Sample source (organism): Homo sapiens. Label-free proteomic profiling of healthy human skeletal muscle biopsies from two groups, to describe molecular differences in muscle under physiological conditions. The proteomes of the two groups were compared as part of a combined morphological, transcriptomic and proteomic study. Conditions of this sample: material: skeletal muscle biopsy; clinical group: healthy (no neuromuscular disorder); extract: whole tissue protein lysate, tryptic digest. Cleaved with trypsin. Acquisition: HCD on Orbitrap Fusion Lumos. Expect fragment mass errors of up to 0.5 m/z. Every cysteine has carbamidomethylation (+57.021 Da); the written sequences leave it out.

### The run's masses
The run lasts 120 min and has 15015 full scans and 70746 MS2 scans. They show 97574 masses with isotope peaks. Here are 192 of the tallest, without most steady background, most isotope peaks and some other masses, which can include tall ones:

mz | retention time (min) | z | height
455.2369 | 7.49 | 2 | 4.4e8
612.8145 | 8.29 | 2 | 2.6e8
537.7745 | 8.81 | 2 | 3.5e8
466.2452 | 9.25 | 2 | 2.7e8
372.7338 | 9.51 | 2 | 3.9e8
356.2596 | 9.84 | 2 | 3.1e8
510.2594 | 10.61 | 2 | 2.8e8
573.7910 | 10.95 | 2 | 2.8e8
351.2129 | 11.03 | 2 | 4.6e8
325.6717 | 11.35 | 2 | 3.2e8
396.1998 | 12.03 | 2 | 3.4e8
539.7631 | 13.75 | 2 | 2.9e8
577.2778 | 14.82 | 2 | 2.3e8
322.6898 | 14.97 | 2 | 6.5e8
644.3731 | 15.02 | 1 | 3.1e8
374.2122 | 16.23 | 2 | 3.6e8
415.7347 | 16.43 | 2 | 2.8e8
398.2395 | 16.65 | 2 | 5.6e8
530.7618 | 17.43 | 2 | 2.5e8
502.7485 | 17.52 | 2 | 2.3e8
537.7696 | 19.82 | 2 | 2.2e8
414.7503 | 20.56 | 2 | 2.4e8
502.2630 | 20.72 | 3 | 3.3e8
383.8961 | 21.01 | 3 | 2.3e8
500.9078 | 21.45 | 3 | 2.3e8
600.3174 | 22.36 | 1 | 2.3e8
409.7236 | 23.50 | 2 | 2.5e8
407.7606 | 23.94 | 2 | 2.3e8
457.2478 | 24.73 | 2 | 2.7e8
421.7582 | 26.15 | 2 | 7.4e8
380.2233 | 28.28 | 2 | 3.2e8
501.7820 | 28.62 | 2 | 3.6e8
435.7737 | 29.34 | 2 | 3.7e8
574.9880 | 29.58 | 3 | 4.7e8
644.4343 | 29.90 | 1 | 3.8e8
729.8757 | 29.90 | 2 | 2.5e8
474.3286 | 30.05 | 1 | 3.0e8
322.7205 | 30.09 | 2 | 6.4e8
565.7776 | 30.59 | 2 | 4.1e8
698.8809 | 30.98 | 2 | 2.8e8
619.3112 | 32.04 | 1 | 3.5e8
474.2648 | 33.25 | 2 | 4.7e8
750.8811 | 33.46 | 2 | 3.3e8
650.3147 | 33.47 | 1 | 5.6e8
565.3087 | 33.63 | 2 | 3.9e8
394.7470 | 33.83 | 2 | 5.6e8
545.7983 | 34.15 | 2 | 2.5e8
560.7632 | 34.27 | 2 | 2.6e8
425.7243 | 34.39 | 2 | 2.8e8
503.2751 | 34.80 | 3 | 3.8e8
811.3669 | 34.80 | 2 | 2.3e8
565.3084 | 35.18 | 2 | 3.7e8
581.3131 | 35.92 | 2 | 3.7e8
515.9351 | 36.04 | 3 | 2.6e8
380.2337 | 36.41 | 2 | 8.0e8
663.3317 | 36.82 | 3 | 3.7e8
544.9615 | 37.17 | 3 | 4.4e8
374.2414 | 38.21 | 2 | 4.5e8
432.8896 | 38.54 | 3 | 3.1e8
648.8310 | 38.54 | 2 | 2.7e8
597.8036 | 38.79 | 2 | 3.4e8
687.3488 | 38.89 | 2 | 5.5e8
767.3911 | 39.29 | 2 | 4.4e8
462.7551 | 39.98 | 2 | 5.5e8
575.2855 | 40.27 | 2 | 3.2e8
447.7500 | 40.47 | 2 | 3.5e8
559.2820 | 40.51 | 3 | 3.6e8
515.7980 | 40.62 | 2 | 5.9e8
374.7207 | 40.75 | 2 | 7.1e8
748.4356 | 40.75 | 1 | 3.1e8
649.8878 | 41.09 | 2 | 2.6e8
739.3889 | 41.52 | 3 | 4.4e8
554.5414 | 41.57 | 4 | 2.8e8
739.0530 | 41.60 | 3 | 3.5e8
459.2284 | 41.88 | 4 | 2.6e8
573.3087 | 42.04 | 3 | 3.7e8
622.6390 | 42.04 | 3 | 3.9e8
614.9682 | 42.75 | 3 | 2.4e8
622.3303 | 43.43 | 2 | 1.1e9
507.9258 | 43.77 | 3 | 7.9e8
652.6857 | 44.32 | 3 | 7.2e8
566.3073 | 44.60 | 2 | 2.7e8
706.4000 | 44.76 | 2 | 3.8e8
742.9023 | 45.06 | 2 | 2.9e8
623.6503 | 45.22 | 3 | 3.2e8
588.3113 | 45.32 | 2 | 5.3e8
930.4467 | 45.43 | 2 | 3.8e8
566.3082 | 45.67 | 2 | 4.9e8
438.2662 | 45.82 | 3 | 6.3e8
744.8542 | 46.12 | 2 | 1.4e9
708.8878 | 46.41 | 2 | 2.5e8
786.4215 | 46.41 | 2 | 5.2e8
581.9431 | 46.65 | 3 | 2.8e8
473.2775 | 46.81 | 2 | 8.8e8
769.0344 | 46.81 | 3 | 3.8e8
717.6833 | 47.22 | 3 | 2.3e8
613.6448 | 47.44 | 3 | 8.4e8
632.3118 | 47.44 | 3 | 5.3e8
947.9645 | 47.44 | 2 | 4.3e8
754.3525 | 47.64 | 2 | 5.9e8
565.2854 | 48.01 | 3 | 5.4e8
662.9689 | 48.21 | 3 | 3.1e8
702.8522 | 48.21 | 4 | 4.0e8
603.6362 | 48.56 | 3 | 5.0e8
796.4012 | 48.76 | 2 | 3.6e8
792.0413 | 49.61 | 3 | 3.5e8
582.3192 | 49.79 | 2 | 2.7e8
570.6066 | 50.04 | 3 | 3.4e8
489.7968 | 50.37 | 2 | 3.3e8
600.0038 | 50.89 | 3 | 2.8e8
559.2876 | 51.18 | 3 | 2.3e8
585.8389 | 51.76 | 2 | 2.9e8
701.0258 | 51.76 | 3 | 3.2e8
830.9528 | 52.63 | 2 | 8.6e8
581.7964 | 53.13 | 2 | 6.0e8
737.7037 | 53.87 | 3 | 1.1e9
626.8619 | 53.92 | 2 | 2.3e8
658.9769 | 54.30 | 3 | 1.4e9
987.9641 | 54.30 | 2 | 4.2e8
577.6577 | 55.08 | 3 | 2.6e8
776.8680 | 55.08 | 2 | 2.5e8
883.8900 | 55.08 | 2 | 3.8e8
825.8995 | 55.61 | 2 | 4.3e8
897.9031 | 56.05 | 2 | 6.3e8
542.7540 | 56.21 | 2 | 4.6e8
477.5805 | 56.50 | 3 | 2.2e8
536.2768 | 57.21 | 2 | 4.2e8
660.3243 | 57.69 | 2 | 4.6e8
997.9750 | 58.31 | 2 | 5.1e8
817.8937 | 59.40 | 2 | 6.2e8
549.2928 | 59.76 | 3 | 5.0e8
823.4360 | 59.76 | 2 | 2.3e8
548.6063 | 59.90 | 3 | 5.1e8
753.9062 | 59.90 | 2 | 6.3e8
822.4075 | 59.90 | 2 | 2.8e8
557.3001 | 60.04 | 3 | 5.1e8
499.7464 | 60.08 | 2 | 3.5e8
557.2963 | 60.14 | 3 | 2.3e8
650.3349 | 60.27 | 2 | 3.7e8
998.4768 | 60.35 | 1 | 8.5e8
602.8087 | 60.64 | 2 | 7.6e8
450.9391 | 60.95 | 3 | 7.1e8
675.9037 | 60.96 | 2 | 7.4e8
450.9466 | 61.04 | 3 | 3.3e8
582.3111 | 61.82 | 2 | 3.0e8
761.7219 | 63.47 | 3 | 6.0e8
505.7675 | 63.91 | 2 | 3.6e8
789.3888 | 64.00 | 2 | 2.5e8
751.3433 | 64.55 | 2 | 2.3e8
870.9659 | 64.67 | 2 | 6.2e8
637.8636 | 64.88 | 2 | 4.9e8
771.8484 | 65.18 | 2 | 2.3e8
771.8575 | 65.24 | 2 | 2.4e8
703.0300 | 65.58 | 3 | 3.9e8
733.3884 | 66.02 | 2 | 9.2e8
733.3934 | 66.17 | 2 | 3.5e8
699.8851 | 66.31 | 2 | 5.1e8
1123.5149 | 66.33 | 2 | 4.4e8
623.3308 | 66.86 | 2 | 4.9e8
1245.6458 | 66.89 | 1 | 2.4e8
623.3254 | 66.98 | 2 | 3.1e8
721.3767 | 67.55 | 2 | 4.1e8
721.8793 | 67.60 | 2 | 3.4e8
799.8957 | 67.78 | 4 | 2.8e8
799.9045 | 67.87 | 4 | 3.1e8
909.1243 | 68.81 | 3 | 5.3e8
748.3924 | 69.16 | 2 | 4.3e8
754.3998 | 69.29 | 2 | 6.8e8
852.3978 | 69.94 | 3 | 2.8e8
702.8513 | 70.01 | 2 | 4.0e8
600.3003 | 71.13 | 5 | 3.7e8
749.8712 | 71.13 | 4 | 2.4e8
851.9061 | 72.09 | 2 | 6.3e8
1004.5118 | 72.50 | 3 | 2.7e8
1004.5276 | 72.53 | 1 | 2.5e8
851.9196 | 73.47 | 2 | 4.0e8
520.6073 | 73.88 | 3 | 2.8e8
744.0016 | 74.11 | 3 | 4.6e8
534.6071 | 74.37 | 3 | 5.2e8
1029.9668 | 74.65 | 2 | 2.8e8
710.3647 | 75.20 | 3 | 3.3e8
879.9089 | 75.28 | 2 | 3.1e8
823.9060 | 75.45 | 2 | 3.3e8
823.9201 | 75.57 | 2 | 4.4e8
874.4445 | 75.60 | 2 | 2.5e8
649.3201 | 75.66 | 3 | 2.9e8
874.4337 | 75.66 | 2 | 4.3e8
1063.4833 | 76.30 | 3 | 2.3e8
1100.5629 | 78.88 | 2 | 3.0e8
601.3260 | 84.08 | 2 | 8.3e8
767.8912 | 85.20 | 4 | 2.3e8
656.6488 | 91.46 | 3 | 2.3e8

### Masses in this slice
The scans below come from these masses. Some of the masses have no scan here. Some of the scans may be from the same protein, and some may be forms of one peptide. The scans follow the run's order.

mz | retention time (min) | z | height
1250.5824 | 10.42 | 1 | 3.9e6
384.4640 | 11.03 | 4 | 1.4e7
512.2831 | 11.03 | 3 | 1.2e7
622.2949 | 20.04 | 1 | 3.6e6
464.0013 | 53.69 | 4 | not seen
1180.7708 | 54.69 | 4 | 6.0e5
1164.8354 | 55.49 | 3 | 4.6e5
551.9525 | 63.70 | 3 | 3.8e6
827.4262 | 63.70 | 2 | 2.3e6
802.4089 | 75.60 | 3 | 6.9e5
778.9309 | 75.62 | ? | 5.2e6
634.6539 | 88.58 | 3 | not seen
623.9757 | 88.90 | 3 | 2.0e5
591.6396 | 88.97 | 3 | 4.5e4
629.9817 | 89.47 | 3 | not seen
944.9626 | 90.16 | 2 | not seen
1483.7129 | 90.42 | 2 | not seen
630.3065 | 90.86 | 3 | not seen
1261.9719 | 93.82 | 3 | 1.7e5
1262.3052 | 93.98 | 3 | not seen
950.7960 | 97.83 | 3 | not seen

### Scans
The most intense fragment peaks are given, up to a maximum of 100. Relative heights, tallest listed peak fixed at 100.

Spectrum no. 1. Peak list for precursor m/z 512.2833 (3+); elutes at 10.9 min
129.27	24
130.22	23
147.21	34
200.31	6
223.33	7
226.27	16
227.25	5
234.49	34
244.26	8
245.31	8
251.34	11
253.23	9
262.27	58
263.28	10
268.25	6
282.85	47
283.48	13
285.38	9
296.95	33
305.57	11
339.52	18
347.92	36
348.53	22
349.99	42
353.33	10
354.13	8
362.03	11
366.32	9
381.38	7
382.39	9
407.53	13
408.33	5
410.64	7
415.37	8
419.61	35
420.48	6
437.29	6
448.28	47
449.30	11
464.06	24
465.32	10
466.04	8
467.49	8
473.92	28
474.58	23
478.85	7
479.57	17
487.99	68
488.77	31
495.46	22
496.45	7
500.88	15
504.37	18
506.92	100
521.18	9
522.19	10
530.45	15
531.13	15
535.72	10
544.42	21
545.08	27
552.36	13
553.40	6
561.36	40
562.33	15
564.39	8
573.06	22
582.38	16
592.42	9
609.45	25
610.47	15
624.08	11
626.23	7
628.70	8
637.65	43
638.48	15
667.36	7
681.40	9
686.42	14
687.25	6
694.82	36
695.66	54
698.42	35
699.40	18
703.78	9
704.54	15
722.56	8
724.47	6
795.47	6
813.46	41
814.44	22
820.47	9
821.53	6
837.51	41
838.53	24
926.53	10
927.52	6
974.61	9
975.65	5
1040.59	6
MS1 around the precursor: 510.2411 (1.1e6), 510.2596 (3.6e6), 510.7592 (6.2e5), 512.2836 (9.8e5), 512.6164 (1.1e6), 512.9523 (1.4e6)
Plausible peptides:
1. RKPLNIDHLGEDK, probability 99%
Protein: Troponin T, fast skeletal muscle (TNNT3, P45378)
Labelled peaks: 147.21 y1 | 262.27 y2 | 448.28 y4 | 561.36 y5 | 698.42 y6 | 349.99 y6 2+ | 813.46 y7 | 407.53 y7 2+ | 926.53 y8 | 1040.59 y9 | 347.92 y9 3+ | 285.38 b2 | 495.46 b4 | 609.45 b5 | 722.56 b6 | 362.03 b6 2+ | 837.51 b7 | 419.61 b7 2+ | 974.61 b8 | 487.99 b8 2+ | 573.06 b10 2+ | 637.65 b11 2+ | 694.82 b12 2+ | 795.47 y7-H2O | 268.25 b2-NH3 | 592.42 b5-NH3 | 704.54 b6-H2O | 478.85 b8-H2O 2+ | 467.49 a4 | 544.42 b9 2+ or y5-NH3 | 449.30 y4 M+1 | 496.45 b4 M+1 | 562.33 y5 M+1 | 699.40 y6 M+1 | 814.44 y7 M+1 | 838.53 b7 M+1 | 927.52 y8 M+1 | 975.65 b8 M+1

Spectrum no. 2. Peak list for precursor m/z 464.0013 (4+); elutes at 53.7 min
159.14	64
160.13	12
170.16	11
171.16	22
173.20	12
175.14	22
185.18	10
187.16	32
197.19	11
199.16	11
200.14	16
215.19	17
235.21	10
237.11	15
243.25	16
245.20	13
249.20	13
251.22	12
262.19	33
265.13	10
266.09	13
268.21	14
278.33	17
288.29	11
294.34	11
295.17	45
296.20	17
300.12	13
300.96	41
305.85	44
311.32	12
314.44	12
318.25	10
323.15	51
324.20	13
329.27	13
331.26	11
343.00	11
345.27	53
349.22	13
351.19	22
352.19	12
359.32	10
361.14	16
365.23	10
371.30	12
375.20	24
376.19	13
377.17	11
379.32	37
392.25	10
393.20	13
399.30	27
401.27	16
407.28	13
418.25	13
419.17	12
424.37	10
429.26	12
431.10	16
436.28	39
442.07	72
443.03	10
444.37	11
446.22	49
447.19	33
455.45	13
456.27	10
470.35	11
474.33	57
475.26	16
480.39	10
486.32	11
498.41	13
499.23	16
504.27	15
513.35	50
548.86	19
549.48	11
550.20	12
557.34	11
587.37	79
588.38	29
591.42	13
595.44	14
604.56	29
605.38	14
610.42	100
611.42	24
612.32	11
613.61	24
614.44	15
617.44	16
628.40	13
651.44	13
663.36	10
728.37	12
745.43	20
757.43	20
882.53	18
Plausible peptides:
1. AKELWETLHQLEIDK, probability 99%
Protein: Troponin T, fast skeletal muscle (TNNT3, P45378)
Labelled peaks: 262.19 y2 | 375.20 y3 | 504.27 y4 | 617.44 y5 | 745.43 y6 | 882.53 y7 | 295.17 y7 3+ | 498.41 y8 2+ | 548.86 y9 2+ | 613.61 y10 2+ | 200.14 b2 | 329.27 b3 | 628.40 b5 | 757.43 b6 | 379.32 b6 2+ | 442.07 y7 2+ or b4 | 486.32 b8 2+ or y4-H2O | 159.14 imm W

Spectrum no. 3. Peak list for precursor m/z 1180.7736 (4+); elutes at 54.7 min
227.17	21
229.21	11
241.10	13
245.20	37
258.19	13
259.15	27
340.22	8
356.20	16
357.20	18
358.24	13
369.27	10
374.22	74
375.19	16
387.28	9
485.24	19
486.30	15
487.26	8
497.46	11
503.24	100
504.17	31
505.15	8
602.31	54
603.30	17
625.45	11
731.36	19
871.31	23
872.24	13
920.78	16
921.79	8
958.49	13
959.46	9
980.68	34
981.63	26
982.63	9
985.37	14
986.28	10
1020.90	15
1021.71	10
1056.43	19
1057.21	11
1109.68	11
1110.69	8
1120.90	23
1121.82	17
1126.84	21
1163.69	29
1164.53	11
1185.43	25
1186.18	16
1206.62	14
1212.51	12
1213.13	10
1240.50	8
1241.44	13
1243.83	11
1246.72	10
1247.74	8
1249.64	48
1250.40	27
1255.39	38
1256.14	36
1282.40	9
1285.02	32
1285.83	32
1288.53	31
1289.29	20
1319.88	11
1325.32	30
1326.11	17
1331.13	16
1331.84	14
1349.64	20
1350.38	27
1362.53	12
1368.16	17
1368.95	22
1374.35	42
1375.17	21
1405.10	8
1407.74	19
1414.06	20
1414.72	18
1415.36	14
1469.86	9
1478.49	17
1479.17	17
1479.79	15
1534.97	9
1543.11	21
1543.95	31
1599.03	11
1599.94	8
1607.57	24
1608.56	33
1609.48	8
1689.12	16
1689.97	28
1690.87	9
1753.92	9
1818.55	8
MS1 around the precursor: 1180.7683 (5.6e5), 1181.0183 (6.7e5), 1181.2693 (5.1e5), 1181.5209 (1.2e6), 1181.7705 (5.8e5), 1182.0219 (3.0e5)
Plausible peptides:
1. (ac)-SDEEVEQVEEQYEEEEEAQEEAAEVHEEVHEPEEKPRPK, probability 99%
Protein: a variant or close relative of Troponin T, fast skeletal muscle (TNNT3, P45378)
Labelled peaks: 497.46 y4 | 625.45 y5 | 980.68 y8 | 1109.68 y9 | 1246.72 y10 | 920.78 y15 2+ | 1120.90 y19 2+ | 1185.43 y20 2+ | 1285.02 y22 2+ | 1414.06 y24 2+ | 1478.49 y25 2+ | 1543.11 y26 2+ | 1607.57 y27 2+ | 1689.12 y28 2+ | 245.20 b2 | 374.22 b3 | 503.24 b4 | 602.31 b5 | 731.36 b6 | 958.49 b8 | 356.20 b3-H2O | 485.24 b4-H2O | 227.17 b2-H2O or y2-NH3 | 375.19 b3 M+1 | 504.17 b4 M+1 | 603.30 b5 M+1 | 959.46 b8 M+1 | 981.63 y8 M+1 | 1110.69 y9 M+1 | 1247.74 y10 M+1

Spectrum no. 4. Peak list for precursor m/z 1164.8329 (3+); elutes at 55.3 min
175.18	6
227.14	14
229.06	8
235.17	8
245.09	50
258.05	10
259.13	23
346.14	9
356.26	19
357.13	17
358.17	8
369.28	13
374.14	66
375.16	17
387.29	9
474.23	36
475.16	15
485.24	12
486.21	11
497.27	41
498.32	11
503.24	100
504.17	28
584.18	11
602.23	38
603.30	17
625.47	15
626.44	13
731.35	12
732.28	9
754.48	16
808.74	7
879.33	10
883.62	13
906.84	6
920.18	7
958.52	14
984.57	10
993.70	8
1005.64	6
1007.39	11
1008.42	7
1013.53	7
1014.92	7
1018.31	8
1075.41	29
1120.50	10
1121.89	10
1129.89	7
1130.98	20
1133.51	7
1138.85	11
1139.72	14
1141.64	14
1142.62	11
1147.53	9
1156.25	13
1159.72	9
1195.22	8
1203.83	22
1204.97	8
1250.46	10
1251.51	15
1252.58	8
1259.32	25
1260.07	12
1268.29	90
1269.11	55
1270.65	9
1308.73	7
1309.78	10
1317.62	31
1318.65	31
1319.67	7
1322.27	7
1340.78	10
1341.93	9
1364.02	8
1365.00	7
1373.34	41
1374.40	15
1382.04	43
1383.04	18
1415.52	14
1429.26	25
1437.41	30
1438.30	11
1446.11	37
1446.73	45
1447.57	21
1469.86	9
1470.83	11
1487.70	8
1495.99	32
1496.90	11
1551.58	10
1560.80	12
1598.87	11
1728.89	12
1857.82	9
Plausible peptides:
1. (ac)-SDEEVEQVEEQYEEEEEAQEEEEKPRPK, probability 99%
Protein: a variant or close relative of Troponin T, fast skeletal muscle (TNNT3, P45378)
Labelled peaks: 497.27 y4 | 625.47 y5 | 754.48 y6 | 1141.64 y9 | 1340.78 y11 | 1469.86 y12 | 1598.87 y13 | 993.70 y16 2+ | 1075.41 y17 2+ | 1203.83 y19 2+ | 1268.29 y20 2+ | 1317.62 y21 2+ | 1382.04 y22 2+ | 1446.11 y23 2+ | 1495.99 y24 2+ | 1121.89 y27 3+ | 245.09 b2 | 374.14 b3 | 503.24 b4 | 602.23 b5 | 731.35 b6 | 920.18 y15-H2O 2+ | 984.57 y16-H2O 2+ | 1129.89 y18-H2O 2+ | 1308.73 y21-H2O 2+ | 485.24 b4-H2O | 584.18 b5-H2O | 346.14 a3 | 227.14 y2-NH3 or b2-H2O | 883.62 y7 or b14 2+ | 958.52 b8 or y23-H2O 3+ | 375.16 b3 M+1 | 498.32 y4 M+1 | 504.17 b4 M+1 | 603.30 b5 M+1 | 1142.62 y9 M+1 | 1341.93 y11 M+1

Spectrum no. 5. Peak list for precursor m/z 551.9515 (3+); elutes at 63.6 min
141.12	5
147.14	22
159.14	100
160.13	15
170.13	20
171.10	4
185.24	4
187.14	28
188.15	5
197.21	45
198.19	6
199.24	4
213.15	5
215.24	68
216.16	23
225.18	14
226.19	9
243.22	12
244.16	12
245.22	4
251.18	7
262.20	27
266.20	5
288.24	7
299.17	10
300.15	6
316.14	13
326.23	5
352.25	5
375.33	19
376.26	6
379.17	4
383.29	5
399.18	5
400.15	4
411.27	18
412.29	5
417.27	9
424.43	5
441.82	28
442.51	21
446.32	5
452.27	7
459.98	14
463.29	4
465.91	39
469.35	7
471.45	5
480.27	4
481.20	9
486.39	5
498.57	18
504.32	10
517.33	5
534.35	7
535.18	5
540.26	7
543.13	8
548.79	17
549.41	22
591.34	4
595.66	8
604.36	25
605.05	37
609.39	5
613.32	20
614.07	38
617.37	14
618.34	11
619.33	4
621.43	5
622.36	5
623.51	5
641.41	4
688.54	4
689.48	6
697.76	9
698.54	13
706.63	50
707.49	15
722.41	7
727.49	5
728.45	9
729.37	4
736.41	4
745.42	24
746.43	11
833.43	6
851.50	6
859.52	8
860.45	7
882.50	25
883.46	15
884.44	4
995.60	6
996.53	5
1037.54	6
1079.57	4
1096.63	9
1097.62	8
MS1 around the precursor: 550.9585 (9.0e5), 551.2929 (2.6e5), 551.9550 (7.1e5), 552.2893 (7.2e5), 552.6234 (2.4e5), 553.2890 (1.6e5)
Against scan 2, this peptide measures about 199.14 Da lighter. The peaks in common include that scan's y3, y4, y5, y6, y7, y8 2+, y9 2+ and y10 2+.
Plausible peptides:
1. ELWETLHQLEIDK, probability 90%
Protein: Troponin T, fast skeletal muscle (TNNT3, P45378)
Labelled peaks: 147.14 y1 | 262.20 y2 | 375.33 y3 | 504.32 y4 | 617.37 y5 | 745.42 y6 | 882.50 y7 | 441.82 y7 2+ | 995.60 y8 | 498.57 y8 2+ | 1096.63 y9 | 548.79 y9 2+ | 613.32 y10 2+ | 706.63 y11 2+ | 243.22 b2 | 1037.54 b8 | 244.16 y2-H2O | 728.45 y6-NH3 | 604.36 y10-H2O 2+ | 225.18 b2-H2O | 411.27 b3-H2O | 215.24 a2 | 159.14 imm W | 376.26 y3 M+1 | 412.29 b3-H2O M+1 | 729.37 y6-NH3 M+1 | 746.43 y6 M+1 | 883.46 y7 M+1 | 996.53 y8 M+1 | 1097.62 y9 M+1

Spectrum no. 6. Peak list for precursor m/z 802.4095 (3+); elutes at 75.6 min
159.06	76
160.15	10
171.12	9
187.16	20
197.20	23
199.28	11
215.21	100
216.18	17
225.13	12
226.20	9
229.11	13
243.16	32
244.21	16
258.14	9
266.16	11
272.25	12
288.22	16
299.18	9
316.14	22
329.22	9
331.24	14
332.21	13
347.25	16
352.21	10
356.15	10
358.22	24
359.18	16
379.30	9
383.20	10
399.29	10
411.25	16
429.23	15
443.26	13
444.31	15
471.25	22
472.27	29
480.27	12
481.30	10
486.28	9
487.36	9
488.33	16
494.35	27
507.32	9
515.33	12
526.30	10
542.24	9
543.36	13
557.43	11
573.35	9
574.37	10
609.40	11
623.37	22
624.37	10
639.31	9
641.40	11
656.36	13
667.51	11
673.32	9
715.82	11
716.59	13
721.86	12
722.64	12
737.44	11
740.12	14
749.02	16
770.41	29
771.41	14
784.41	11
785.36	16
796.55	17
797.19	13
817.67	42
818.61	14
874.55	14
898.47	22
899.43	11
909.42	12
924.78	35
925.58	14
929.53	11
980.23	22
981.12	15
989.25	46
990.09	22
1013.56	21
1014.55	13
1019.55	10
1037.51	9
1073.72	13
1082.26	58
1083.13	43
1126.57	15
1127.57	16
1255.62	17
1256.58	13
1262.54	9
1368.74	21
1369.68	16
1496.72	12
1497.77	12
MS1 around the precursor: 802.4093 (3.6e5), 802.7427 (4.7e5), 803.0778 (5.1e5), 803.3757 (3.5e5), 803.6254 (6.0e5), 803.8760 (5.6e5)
Relative to scan 5, this peptide measures about 751.37 Da heavier. The peaks in common include that scan's b2 and b8. Shifted by that mass: that scan's y1 to 898.47 (y7 here), y2 to 1013.56 (y8 here), y3 to 1126.57 (y9 here), y4 to 1255.62 (y10 here), y5 to 1368.74 (y11 here).
Plausible peptides:
1. ELWETLHQLEIDKFEFGE(me)K, probability 75%
2. ELWETLHQLEIDKFEFGEK(me), probability 5%
3. none of these, probability 20%
Localization is not certain.
Protein: Troponin T, fast skeletal muscle (TNNT3, P45378), if the peptide is right
Labelled peaks (top candidate): 347.25 y3 | 494.35 y4 | 623.37 y5 | 770.41 y6 | 898.47 y7 | 1013.56 y8 | 507.32 y8 2+ | 1126.57 y9 | 1255.62 y10 | 1368.74 y11 | 1496.72 y12 | 749.02 y12 2+ | 817.67 y13 2+ | 924.78 y15 2+ | 989.25 y16 2+ | 1082.26 y17 2+ | 243.16 b2 | 429.23 b3 | 909.42 b7 | 1037.51 b8 | 329.22 y3-H2O | 225.13 b2-H2O | 411.25 b3-H2O | 1019.55 b8-H2O | 215.21 a2 | 796.55 precursor-H2O 3+ | 159.06 imm W | 624.37 y5 M+1 | 771.41 y6 M+1 | 899.43 y7 M+1 | 1014.55 y8 M+1 | 1256.58 y10 M+1 | 1369.68 y11 M+1 | 1497.77 y12 M+1

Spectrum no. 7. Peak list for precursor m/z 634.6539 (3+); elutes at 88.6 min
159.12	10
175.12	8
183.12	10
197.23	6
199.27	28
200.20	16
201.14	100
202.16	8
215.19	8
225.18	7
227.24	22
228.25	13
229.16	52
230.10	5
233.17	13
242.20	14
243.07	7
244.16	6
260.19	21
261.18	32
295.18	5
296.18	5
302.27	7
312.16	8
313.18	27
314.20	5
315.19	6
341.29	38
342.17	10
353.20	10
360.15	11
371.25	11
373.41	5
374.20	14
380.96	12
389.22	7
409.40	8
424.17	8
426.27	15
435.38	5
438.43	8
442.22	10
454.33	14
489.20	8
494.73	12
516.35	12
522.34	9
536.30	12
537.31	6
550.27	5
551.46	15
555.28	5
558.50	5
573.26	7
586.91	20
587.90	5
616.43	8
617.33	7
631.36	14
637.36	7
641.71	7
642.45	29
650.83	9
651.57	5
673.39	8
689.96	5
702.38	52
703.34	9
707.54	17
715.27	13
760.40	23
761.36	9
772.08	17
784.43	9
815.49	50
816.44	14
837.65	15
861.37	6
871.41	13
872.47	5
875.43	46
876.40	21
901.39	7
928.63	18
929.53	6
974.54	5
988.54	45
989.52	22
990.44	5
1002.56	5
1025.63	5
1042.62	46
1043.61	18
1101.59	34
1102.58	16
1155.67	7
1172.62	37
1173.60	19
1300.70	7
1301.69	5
Plausible peptides:
1. DLMELQALIDSHFEAR(me), probability 65%
2. DLMELQALIDSHFE(me)AR, probability 15%
3. none of these, probability 20%
Localization is not certain.
Protein: Troponin T, fast skeletal muscle (TNNT3, P45378), if the peptide is right
Labelled peaks (top candidate): 260.19 y2 | 389.22 y3 | 536.30 y4 | 673.39 y5 | 760.40 y6 | 380.96 y6 2+ | 875.43 y7 | 438.43 y7 2+ | 988.54 y8 | 494.73 y8 2+ | 1101.59 y9 | 551.46 y9 2+ | 1172.62 y10 | 586.91 y10 2+ | 1300.70 y11 | 650.83 y11 2+ | 707.54 y12 2+ | 772.08 y13 2+ | 837.65 y14 2+ | 229.16 b2 | 360.15 b3 | 489.20 b4 | 242.20 y2-H2O | 371.25 y3-H2O | 784.43 b7-NH3 | 201.14 a2 | 702.38 a6 | 761.36 y6 M+1 | 876.40 y7 M+1 | 989.52 y8 M+1 | 1102.58 y9 M+1 | 1173.60 y10 M+1 | 1301.69 y11 M+1

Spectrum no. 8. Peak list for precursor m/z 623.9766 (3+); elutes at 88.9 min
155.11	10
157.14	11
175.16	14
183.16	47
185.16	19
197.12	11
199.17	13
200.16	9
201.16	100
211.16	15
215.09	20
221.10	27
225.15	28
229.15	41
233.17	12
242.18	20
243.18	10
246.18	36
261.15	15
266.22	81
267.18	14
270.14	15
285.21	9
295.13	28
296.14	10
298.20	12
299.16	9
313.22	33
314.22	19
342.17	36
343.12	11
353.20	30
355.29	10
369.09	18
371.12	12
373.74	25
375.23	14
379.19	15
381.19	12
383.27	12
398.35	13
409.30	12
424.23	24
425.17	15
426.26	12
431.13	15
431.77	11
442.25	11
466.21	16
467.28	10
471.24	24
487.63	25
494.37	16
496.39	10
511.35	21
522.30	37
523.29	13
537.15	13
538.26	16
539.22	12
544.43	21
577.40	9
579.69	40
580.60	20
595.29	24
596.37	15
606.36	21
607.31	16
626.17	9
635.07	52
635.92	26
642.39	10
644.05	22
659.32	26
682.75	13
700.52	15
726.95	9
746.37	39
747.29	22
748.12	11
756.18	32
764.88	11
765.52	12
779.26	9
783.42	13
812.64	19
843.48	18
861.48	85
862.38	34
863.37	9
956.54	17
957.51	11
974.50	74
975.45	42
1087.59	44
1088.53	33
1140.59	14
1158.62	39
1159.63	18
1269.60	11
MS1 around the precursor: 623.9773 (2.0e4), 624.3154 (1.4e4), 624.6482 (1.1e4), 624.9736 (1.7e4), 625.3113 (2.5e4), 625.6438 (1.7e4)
Plausible peptides:
1. D(-h2o)LMELQALIDSHFEAR, probability 70%
2. DLME(-h2o)LQALIDSHFEAR, probability 20%
Localization is not certain.
Protein: Troponin T, fast skeletal muscle (TNNT3, P45378)
Labelled peaks (top candidate): 175.16 y1 | 246.18 y2 | 375.23 y3 | 522.30 y4 | 659.32 y5 | 746.37 y6 | 373.74 y6 2+ | 861.48 y7 | 974.50 y8 | 1087.59 y9 | 544.43 y9 2+ | 1158.62 y10 | 579.69 y10 2+ | 644.05 y11 2+ | 700.52 y12 2+ | 764.88 y13 2+ | 211.16 b2 | 342.17 b3 | 471.24 b4 | 783.42 b7 | 606.36 b11 2+ | 157.14 y1-H2O | 229.15 y2-NH3 | 183.16 a2 | 523.29 y4 M+1 | 747.29 y6 M+1 | 862.38 y7 M+1 | 975.45 y8 M+1 | 1088.53 y9 M+1 | 1159.63 y10 M+1

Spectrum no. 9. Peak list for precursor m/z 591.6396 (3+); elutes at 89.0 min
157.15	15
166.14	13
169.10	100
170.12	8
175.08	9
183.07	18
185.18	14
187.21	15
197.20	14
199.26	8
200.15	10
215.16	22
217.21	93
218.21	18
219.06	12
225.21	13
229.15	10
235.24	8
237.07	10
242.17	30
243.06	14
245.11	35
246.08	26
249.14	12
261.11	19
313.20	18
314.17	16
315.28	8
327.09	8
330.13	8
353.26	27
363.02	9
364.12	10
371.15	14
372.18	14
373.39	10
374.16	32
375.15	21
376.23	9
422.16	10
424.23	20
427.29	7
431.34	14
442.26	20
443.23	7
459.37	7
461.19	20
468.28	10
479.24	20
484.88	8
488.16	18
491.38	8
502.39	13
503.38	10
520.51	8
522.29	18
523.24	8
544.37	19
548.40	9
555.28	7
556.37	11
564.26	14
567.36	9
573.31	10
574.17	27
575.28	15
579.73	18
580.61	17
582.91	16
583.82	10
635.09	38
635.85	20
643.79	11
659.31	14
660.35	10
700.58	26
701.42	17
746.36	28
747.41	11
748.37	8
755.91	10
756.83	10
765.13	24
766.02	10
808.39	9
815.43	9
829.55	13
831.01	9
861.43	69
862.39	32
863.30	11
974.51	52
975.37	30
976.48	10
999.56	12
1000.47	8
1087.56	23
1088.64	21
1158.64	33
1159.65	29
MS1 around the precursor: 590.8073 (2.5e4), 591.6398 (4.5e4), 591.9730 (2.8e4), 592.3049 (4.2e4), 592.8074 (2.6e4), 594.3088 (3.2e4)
Plausible peptides:
1. LMELQALIDSHFEAR, probability 99%
Protein: Troponin T, fast skeletal muscle (TNNT3, P45378)
Labelled peaks: 175.08 y1 | 522.29 y4 | 659.31 y5 | 330.13 y5 2+ | 746.36 y6 | 861.43 y7 | 431.34 y7 2+ | 974.51 y8 | 1087.56 y9 | 544.37 y9 2+ | 1158.64 y10 | 579.73 y10 2+ | 643.79 y11 2+ | 700.58 y12 2+ | 765.13 y13 2+ | 245.11 b2 | 374.16 b3 | 157.15 y1-H2O | 229.15 y2-NH3 | 217.21 a2 | 523.24 y4 M+1 | 747.41 y6 M+1 | 862.39 y7 M+1 | 975.37 y8 M+1 | 1159.65 y10 M+1

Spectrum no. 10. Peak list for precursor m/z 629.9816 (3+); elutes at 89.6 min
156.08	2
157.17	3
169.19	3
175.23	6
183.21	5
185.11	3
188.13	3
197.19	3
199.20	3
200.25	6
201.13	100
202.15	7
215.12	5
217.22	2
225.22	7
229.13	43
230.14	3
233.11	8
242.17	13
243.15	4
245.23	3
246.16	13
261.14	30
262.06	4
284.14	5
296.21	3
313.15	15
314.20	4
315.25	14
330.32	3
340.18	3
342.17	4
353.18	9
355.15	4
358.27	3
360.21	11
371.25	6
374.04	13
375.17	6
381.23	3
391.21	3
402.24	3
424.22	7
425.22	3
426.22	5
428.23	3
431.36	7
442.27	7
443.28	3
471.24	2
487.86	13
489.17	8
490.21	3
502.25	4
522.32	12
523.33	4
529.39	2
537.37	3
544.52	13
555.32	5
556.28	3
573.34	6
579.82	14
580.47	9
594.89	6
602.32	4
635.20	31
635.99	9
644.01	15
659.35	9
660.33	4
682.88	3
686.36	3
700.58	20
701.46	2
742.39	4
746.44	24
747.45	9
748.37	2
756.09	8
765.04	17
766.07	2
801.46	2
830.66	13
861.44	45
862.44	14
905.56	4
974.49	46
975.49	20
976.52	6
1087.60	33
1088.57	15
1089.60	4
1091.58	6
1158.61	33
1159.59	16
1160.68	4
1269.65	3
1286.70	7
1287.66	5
Relative to scan 9, this peptide measures about 115.03 Da heavier. Recurring here: that scan's y8, y9, y9 2+, y10, y10 2+, y11 2+, y12 2+ and y13 2+. Shifted by that mass: that scan's b2 to 360.21 (b3 here), b3 to 489.17 (b4 here).
Plausible peptides:
1. DLMELQALIDSHFEAR, probability 99%
Protein: Troponin T, fast skeletal muscle (TNNT3, P45378)
Labelled peaks: 175.23 y1 | 246.16 y2 | 522.32 y4 | 659.35 y5 | 746.44 y6 | 374.04 y6 2+ | 861.44 y7 | 974.49 y8 | 487.86 y8 2+ | 1087.60 y9 | 544.52 y9 2+ | 1158.61 y10 | 579.82 y10 2+ | 1286.70 y11 | 644.01 y11 2+ | 700.58 y12 2+ | 765.04 y13 2+ | 830.66 y14 2+ | 229.13 b2 | 360.21 b3 | 489.17 b4 | 602.32 b5 | 801.46 b7 | 157.17 y1-H2O | 342.17 b3-H2O | 471.24 b4-H2O | 201.13 a2 | 490.21 b4 M+1 | 523.33 y4 M+1 | 660.33 y5 M+1 | 747.45 y6 M+1 | 862.44 y7 M+1 | 975.49 y8 M+1 | 1088.57 y9 M+1 | 1159.59 y10 M+1 | 1287.66 y11 M+1

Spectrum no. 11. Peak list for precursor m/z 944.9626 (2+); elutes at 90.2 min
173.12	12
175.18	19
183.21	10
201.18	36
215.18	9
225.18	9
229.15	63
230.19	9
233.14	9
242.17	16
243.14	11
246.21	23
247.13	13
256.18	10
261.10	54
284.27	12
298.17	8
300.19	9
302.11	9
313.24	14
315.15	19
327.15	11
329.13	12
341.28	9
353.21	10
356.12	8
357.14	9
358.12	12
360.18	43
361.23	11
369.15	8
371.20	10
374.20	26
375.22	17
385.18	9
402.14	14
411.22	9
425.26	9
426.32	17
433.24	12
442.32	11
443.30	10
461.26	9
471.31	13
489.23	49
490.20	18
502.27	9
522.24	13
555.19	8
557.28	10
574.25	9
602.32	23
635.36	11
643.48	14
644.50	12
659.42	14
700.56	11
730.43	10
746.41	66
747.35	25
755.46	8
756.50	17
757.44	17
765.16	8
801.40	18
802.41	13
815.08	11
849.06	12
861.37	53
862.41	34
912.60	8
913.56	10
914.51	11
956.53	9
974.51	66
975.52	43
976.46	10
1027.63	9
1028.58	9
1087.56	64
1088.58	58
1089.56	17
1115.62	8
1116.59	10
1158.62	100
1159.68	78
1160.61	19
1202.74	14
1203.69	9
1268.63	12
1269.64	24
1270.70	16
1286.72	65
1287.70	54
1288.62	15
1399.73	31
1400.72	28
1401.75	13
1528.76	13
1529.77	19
Plausible peptides:
1. DLMELQALIDSHFEAR with an M+1 precursor, probability 85%
2. none of these, probability 15%
Protein: Troponin T, fast skeletal muscle (TNNT3, P45378)
Labelled peaks: 175.18 y1 | 246.21 y2 | 375.22 y3 | 522.24 y4 | 659.42 y5 | 746.41 y6 | 861.37 y7 | 974.51 y8 | 1087.56 y9 | 1158.62 y10 | 1286.72 y11 | 1399.73 y12 | 700.56 y12 2+ | 1528.76 y13 | 765.16 y13 2+ | 229.15 b2 | 360.18 b3 | 489.23 b4 | 602.32 b5 | 730.43 b6 | 801.40 b7 | 914.51 b8 | 1027.63 b9 | 956.53 y8-H2O | 1268.63 y11-H2O | 1269.64 y11-NH3 | 471.31 b4-H2O | 201.18 a2 | 461.26 a4 | 574.25 a5 | 361.23 b3 M+1 | 490.20 b4 M+1 | 747.35 y6 M+1 | 862.41 y7 M+1 | 975.52 y8 M+1 | 1159.68 y10 M+1 | 1270.70 y11-NH3 M+1 | 1287.70 y11 M+1 | 1400.72 y12 M+1

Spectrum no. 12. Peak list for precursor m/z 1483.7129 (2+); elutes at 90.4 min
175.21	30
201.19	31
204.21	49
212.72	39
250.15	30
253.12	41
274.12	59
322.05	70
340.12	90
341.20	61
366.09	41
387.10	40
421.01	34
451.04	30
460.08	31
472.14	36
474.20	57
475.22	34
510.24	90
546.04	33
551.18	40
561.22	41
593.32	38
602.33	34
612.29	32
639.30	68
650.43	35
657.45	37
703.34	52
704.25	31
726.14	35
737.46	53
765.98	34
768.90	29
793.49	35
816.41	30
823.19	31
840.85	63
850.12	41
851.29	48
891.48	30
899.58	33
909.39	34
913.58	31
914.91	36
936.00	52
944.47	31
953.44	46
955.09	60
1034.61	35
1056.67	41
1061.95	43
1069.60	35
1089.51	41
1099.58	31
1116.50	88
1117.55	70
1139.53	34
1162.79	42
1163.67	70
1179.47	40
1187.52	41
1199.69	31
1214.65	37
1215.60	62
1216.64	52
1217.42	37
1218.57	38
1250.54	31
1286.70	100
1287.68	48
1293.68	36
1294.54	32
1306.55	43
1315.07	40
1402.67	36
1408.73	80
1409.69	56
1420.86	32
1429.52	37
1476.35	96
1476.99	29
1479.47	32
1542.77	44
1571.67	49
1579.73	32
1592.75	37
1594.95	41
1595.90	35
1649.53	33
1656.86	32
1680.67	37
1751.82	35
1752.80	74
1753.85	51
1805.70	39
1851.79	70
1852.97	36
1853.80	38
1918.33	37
Plausible peptides:
1. DHSVAESLNYVASWNMSMLQTQDLVK, probability 98%
Protein: Delta(3,5)-Delta(2,4)-dienoyl-CoA isomerase, mitochondrial (ECH1, Q13011)
Labelled peaks: 474.20 y4 | 602.33 y5 | 703.34 y6 | 944.47 y8 | 1293.68 y11 | 1680.67 y14 | 1751.82 y15 | 253.12 b2 | 340.12 b3 | 510.24 b5 | 639.30 b6 | 953.44 b9 | 1116.50 b10 | 1215.60 b11 | 1286.70 b12 | 704.25 y6 M+1 | 1117.55 b10 M+1 | 1216.64 b11 M+1 | 1287.68 b12 M+1 | 1294.54 y11 M+1

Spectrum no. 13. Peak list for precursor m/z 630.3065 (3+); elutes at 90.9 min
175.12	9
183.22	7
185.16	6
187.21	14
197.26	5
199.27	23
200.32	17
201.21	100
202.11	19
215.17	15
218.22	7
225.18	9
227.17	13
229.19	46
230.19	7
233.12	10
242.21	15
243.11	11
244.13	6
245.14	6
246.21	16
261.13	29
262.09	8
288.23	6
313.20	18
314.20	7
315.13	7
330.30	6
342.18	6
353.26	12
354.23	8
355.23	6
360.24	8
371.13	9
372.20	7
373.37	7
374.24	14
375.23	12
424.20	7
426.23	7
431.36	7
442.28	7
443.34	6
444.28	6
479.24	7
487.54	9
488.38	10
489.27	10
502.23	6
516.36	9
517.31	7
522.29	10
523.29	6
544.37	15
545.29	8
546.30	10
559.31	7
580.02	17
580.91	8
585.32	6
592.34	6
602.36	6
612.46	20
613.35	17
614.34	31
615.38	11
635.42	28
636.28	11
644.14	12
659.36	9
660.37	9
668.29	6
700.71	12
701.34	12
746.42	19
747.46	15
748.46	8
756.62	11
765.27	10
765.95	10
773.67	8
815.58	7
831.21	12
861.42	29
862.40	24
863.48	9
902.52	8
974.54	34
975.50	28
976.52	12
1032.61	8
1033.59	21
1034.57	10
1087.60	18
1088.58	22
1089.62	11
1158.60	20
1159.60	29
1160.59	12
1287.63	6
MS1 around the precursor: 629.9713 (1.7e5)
Against scan 10, this peptide measures about 0.97 Da heavier. The peaks in common include scan 10's y5, y6, y7, y8, y9, y9 2+, y10 and y10 2+.
Plausible peptides:
1. DLMELQ(deam)ALIDSHFEAR, probability 90%
Protein: Troponin T, fast skeletal muscle (TNNT3, P45378)
Labelled peaks: 175.12 y1 | 246.21 y2 | 375.23 y3 | 522.29 y4 | 659.36 y5 | 330.30 y5 2+ | 746.42 y6 | 861.42 y7 | 431.36 y7 2+ | 974.54 y8 | 1087.60 y9 | 544.37 y9 2+ | 1158.60 y10 | 580.02 y10 2+ | 1287.63 y11 | 831.21 y14 2+ | 229.19 b2 | 360.24 b3 | 489.27 b4 | 602.36 b5 | 342.18 b3-H2O | 201.21 a2

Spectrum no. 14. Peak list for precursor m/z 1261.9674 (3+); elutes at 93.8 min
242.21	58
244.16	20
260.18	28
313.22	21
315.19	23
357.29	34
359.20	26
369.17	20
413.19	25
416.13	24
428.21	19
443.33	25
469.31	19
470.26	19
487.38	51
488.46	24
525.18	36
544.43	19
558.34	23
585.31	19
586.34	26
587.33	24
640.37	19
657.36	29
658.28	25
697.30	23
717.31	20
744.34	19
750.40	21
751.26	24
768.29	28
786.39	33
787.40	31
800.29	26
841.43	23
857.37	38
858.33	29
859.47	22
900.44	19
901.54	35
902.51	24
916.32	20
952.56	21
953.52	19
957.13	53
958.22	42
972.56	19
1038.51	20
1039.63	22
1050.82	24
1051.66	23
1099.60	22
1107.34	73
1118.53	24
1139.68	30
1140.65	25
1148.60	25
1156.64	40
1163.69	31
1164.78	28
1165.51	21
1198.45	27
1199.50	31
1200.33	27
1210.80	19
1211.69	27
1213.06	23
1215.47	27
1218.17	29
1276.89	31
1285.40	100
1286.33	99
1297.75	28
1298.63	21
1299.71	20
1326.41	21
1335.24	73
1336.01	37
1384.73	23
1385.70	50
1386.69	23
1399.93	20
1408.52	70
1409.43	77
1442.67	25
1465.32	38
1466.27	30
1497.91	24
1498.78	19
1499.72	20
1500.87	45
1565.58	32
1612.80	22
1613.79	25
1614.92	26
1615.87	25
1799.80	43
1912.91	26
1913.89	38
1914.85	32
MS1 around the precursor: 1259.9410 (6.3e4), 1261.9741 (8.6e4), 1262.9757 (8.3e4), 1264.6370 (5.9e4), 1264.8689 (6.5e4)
Plausible peptides:
1. GLAADQTEALFVGDAILSVNGEDLSSATHDEAVQVLK, probability 99%
Protein: Alpha-1-syntrophin (SNTA1, Q13424)
Labelled peaks: 260.18 y2 | 359.20 y3 | 487.38 y4 | 244.16 y4 2+ | 586.34 y5 | 901.54 y8 | 1038.51 y9 | 1139.68 y10 | 1210.80 y11 | 1297.75 y12 | 1384.73 y13 | 1497.91 y14 | 1612.80 y15 | 1912.91 y18 | 957.13 y18 2+ | 242.21 b3 | 313.22 b4 | 428.21 b5 | 657.36 b7 | 786.39 b8 | 857.37 b9 | 469.31 y4-H2O | 952.56 b10-H2O | 1099.60 b11-H2O | 640.37 b7-NH3 or y6-NH3 | 1442.67 b15-NH3 or b29 2+ | 1499.72 b30 2+ or y29 2+ | 902.51 y8 M+1 | 1140.65 y10 M+1 | 1298.63 y12 M+1 | 1498.78 y14 M+1 | 1613.79 y15 M+1

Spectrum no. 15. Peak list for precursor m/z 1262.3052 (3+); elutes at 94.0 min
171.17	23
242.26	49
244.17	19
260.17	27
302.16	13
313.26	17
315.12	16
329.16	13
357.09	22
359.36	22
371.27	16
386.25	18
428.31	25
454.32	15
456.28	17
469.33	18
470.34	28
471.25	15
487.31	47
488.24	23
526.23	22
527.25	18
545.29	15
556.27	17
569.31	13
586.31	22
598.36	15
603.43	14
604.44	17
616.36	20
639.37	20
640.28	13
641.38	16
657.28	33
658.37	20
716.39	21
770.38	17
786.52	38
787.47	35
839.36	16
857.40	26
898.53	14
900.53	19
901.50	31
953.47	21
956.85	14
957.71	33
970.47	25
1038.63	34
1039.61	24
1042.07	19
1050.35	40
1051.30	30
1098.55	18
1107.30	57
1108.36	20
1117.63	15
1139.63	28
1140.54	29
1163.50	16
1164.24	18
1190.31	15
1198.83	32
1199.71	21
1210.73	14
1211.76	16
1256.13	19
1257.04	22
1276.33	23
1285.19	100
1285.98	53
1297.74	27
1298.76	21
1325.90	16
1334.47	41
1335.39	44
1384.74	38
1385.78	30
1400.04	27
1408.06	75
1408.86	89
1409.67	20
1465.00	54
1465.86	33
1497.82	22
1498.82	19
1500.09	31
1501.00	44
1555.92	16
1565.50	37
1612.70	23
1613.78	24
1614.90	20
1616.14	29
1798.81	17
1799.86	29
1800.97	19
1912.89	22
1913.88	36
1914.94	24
Plausible peptides:
1. GLAADQTEALFVGDAILSVN(deam)GEDLSSATHDEAVQVLK, probability 30%
2. none of these, probability 70%
Protein: Alpha-1-syntrophin (SNTA1, Q13424), if the peptide is right
Labelled peaks: 260.17 y2 | 359.36 y3 | 487.31 y4 | 244.17 y4 2+ | 586.31 y5 | 786.52 y7 | 901.50 y8 | 1038.63 y9 | 1139.63 y10 | 1210.73 y11 | 1297.74 y12 | 1384.74 y13 | 1497.82 y14 | 1612.70 y15 | 1798.81 y17 | 1913.88 y18 | 957.71 y18 2+ | 1050.35 y20 2+ | 1107.30 y21 2+ | 1163.50 y22 2+ | 1285.19 y25 2+ | 1334.47 y26 2+ | 1408.06 y27 2+ | 1465.00 y28 2+ | 171.17 b2 | 242.26 b3 | 313.26 b4 | 428.31 b5 | 556.27 b6 | 857.40 b9 | 970.47 b10 | 1117.63 b11 | 469.33 y4-H2O | 470.34 y4-NH3 | 569.31 y5-NH3 | 1190.31 y23-H2O 2+ | 1276.33 y25-H2O 2+ | 839.36 b9-H2O | 953.47 b10-NH3 | 329.16 y6 2+ or b7 2+ | 639.37 b7-H2O or y6-H2O | 657.28 b7 or y6 | 1500.09 b30 2+ or y29 2+ | 1039.61 y9 M+1 | 1298.76 y12 M+1 | 1385.78 y13 M+1 | 1498.82 y14 M+1 | 1613.78 y15 M+1 | 1914.94 y18 M+1

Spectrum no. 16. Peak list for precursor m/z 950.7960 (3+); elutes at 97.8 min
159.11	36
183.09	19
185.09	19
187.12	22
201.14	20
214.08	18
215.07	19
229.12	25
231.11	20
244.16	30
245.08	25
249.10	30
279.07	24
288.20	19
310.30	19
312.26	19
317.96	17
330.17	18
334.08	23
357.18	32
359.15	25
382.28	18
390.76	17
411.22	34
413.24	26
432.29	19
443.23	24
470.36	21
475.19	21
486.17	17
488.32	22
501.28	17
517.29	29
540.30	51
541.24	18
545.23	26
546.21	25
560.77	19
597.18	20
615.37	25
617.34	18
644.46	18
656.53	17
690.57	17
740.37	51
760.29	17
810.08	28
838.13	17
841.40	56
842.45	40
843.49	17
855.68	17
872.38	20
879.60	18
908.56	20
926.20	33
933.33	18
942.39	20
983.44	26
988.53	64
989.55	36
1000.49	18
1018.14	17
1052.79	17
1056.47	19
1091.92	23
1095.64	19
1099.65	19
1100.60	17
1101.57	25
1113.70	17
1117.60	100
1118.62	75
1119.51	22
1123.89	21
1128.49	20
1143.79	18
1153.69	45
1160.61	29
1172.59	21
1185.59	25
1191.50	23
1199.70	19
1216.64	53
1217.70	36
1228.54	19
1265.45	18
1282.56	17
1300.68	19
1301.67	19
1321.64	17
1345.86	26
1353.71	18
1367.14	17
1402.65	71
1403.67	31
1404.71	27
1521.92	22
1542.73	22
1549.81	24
Plausible peptides:
1. GMWGLVNNAGISTFGEVEFTSLETYK, probability 99%
Protein: D-beta-hydroxybutyrate dehydrogenase, mitochondrial (BDH1, Q02338)
Labelled peaks: 310.30 y2 | 411.22 y3 | 540.30 y4 | 740.37 y6 | 841.40 y7 | 988.53 y8 | 1117.60 y9 | 1216.64 y10 | 1402.65 y12 | 1549.81 y13 | 926.20 y16 2+ | 1153.69 y21 2+ | 432.29 b4 | 545.23 b5 | 644.46 b6 | 872.38 b8 | 1000.49 b10 | 1113.70 b11 | 357.18 b3-H2O | 983.44 b10-NH3 | 517.29 a5 | 1172.59 a12 | 1099.65 b21 2+ or y9-H2O | 159.11 imm W | 541.24 y4 M+1 | 989.55 y8 M+1 | 1118.62 y9 M+1 | 1217.70 y10 M+1 | 1403.67 y12 M+1

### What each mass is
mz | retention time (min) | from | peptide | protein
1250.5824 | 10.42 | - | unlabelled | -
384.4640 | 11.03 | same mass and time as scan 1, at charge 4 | RKPLNIDHLGEDK | TNNT3
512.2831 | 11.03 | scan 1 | RKPLNIDHLGEDK | TNNT3
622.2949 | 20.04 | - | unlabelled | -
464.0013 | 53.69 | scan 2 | AKELWETLHQLEIDK | TNNT3
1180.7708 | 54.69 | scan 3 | (ac)-SDEEVEQVEEQYEEEEEAQEEAAEVHEEVHEPEEKPRPK | a variant or close relative of TNNT3
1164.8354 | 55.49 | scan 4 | (ac)-SDEEVEQVEEQYEEEEEAQEEEEKPRPK | a variant or close relative of TNNT3
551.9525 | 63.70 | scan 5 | ELWETLHQLEIDK | TNNT3
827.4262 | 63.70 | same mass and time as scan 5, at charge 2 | ELWETLHQLEIDK | TNNT3
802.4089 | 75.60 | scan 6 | ELWETLHQLEIDKFEFGE(me)K (uncertain) | TNNT3, if the peptide is right
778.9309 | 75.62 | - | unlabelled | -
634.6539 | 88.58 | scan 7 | DLMELQALIDSHFEAR(me) (uncertain) | TNNT3, if the peptide is right
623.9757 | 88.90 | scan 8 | D(-h2o)LMELQALIDSHFEAR (site uncertain) | TNNT3
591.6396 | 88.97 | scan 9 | LMELQALIDSHFEAR | TNNT3
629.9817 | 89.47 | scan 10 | DLMELQALIDSHFEAR | TNNT3
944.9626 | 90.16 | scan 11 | DLMELQALIDSHFEAR with an M+1 precursor | TNNT3
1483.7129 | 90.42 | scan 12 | DHSVAESLNYVASWNMSMLQTQDLVK | ECH1
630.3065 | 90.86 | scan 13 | DLMELQ(deam)ALIDSHFEAR | TNNT3
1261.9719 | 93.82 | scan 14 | GLAADQTEALFVGDAILSVNGEDLSSATHDEAVQVLK | SNTA1
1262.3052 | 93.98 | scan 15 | GLAADQTEALFVGDAILSVN(deam)GEDLSSATHDEAVQVLK (only a guess) | SNTA1, if the peptide is right
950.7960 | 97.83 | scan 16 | GMWGLVNNAGISTFGEVEFTSLETYK | BDH1

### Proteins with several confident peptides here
- Scans 1, 2, 3, 4, 5, 8, 9, 10, 11 and 13: 7 peptides of Troponin T, fast skeletal muscle (TNNT3, P45378) or of its close relatives. Scans 6 and 7 may belong here too.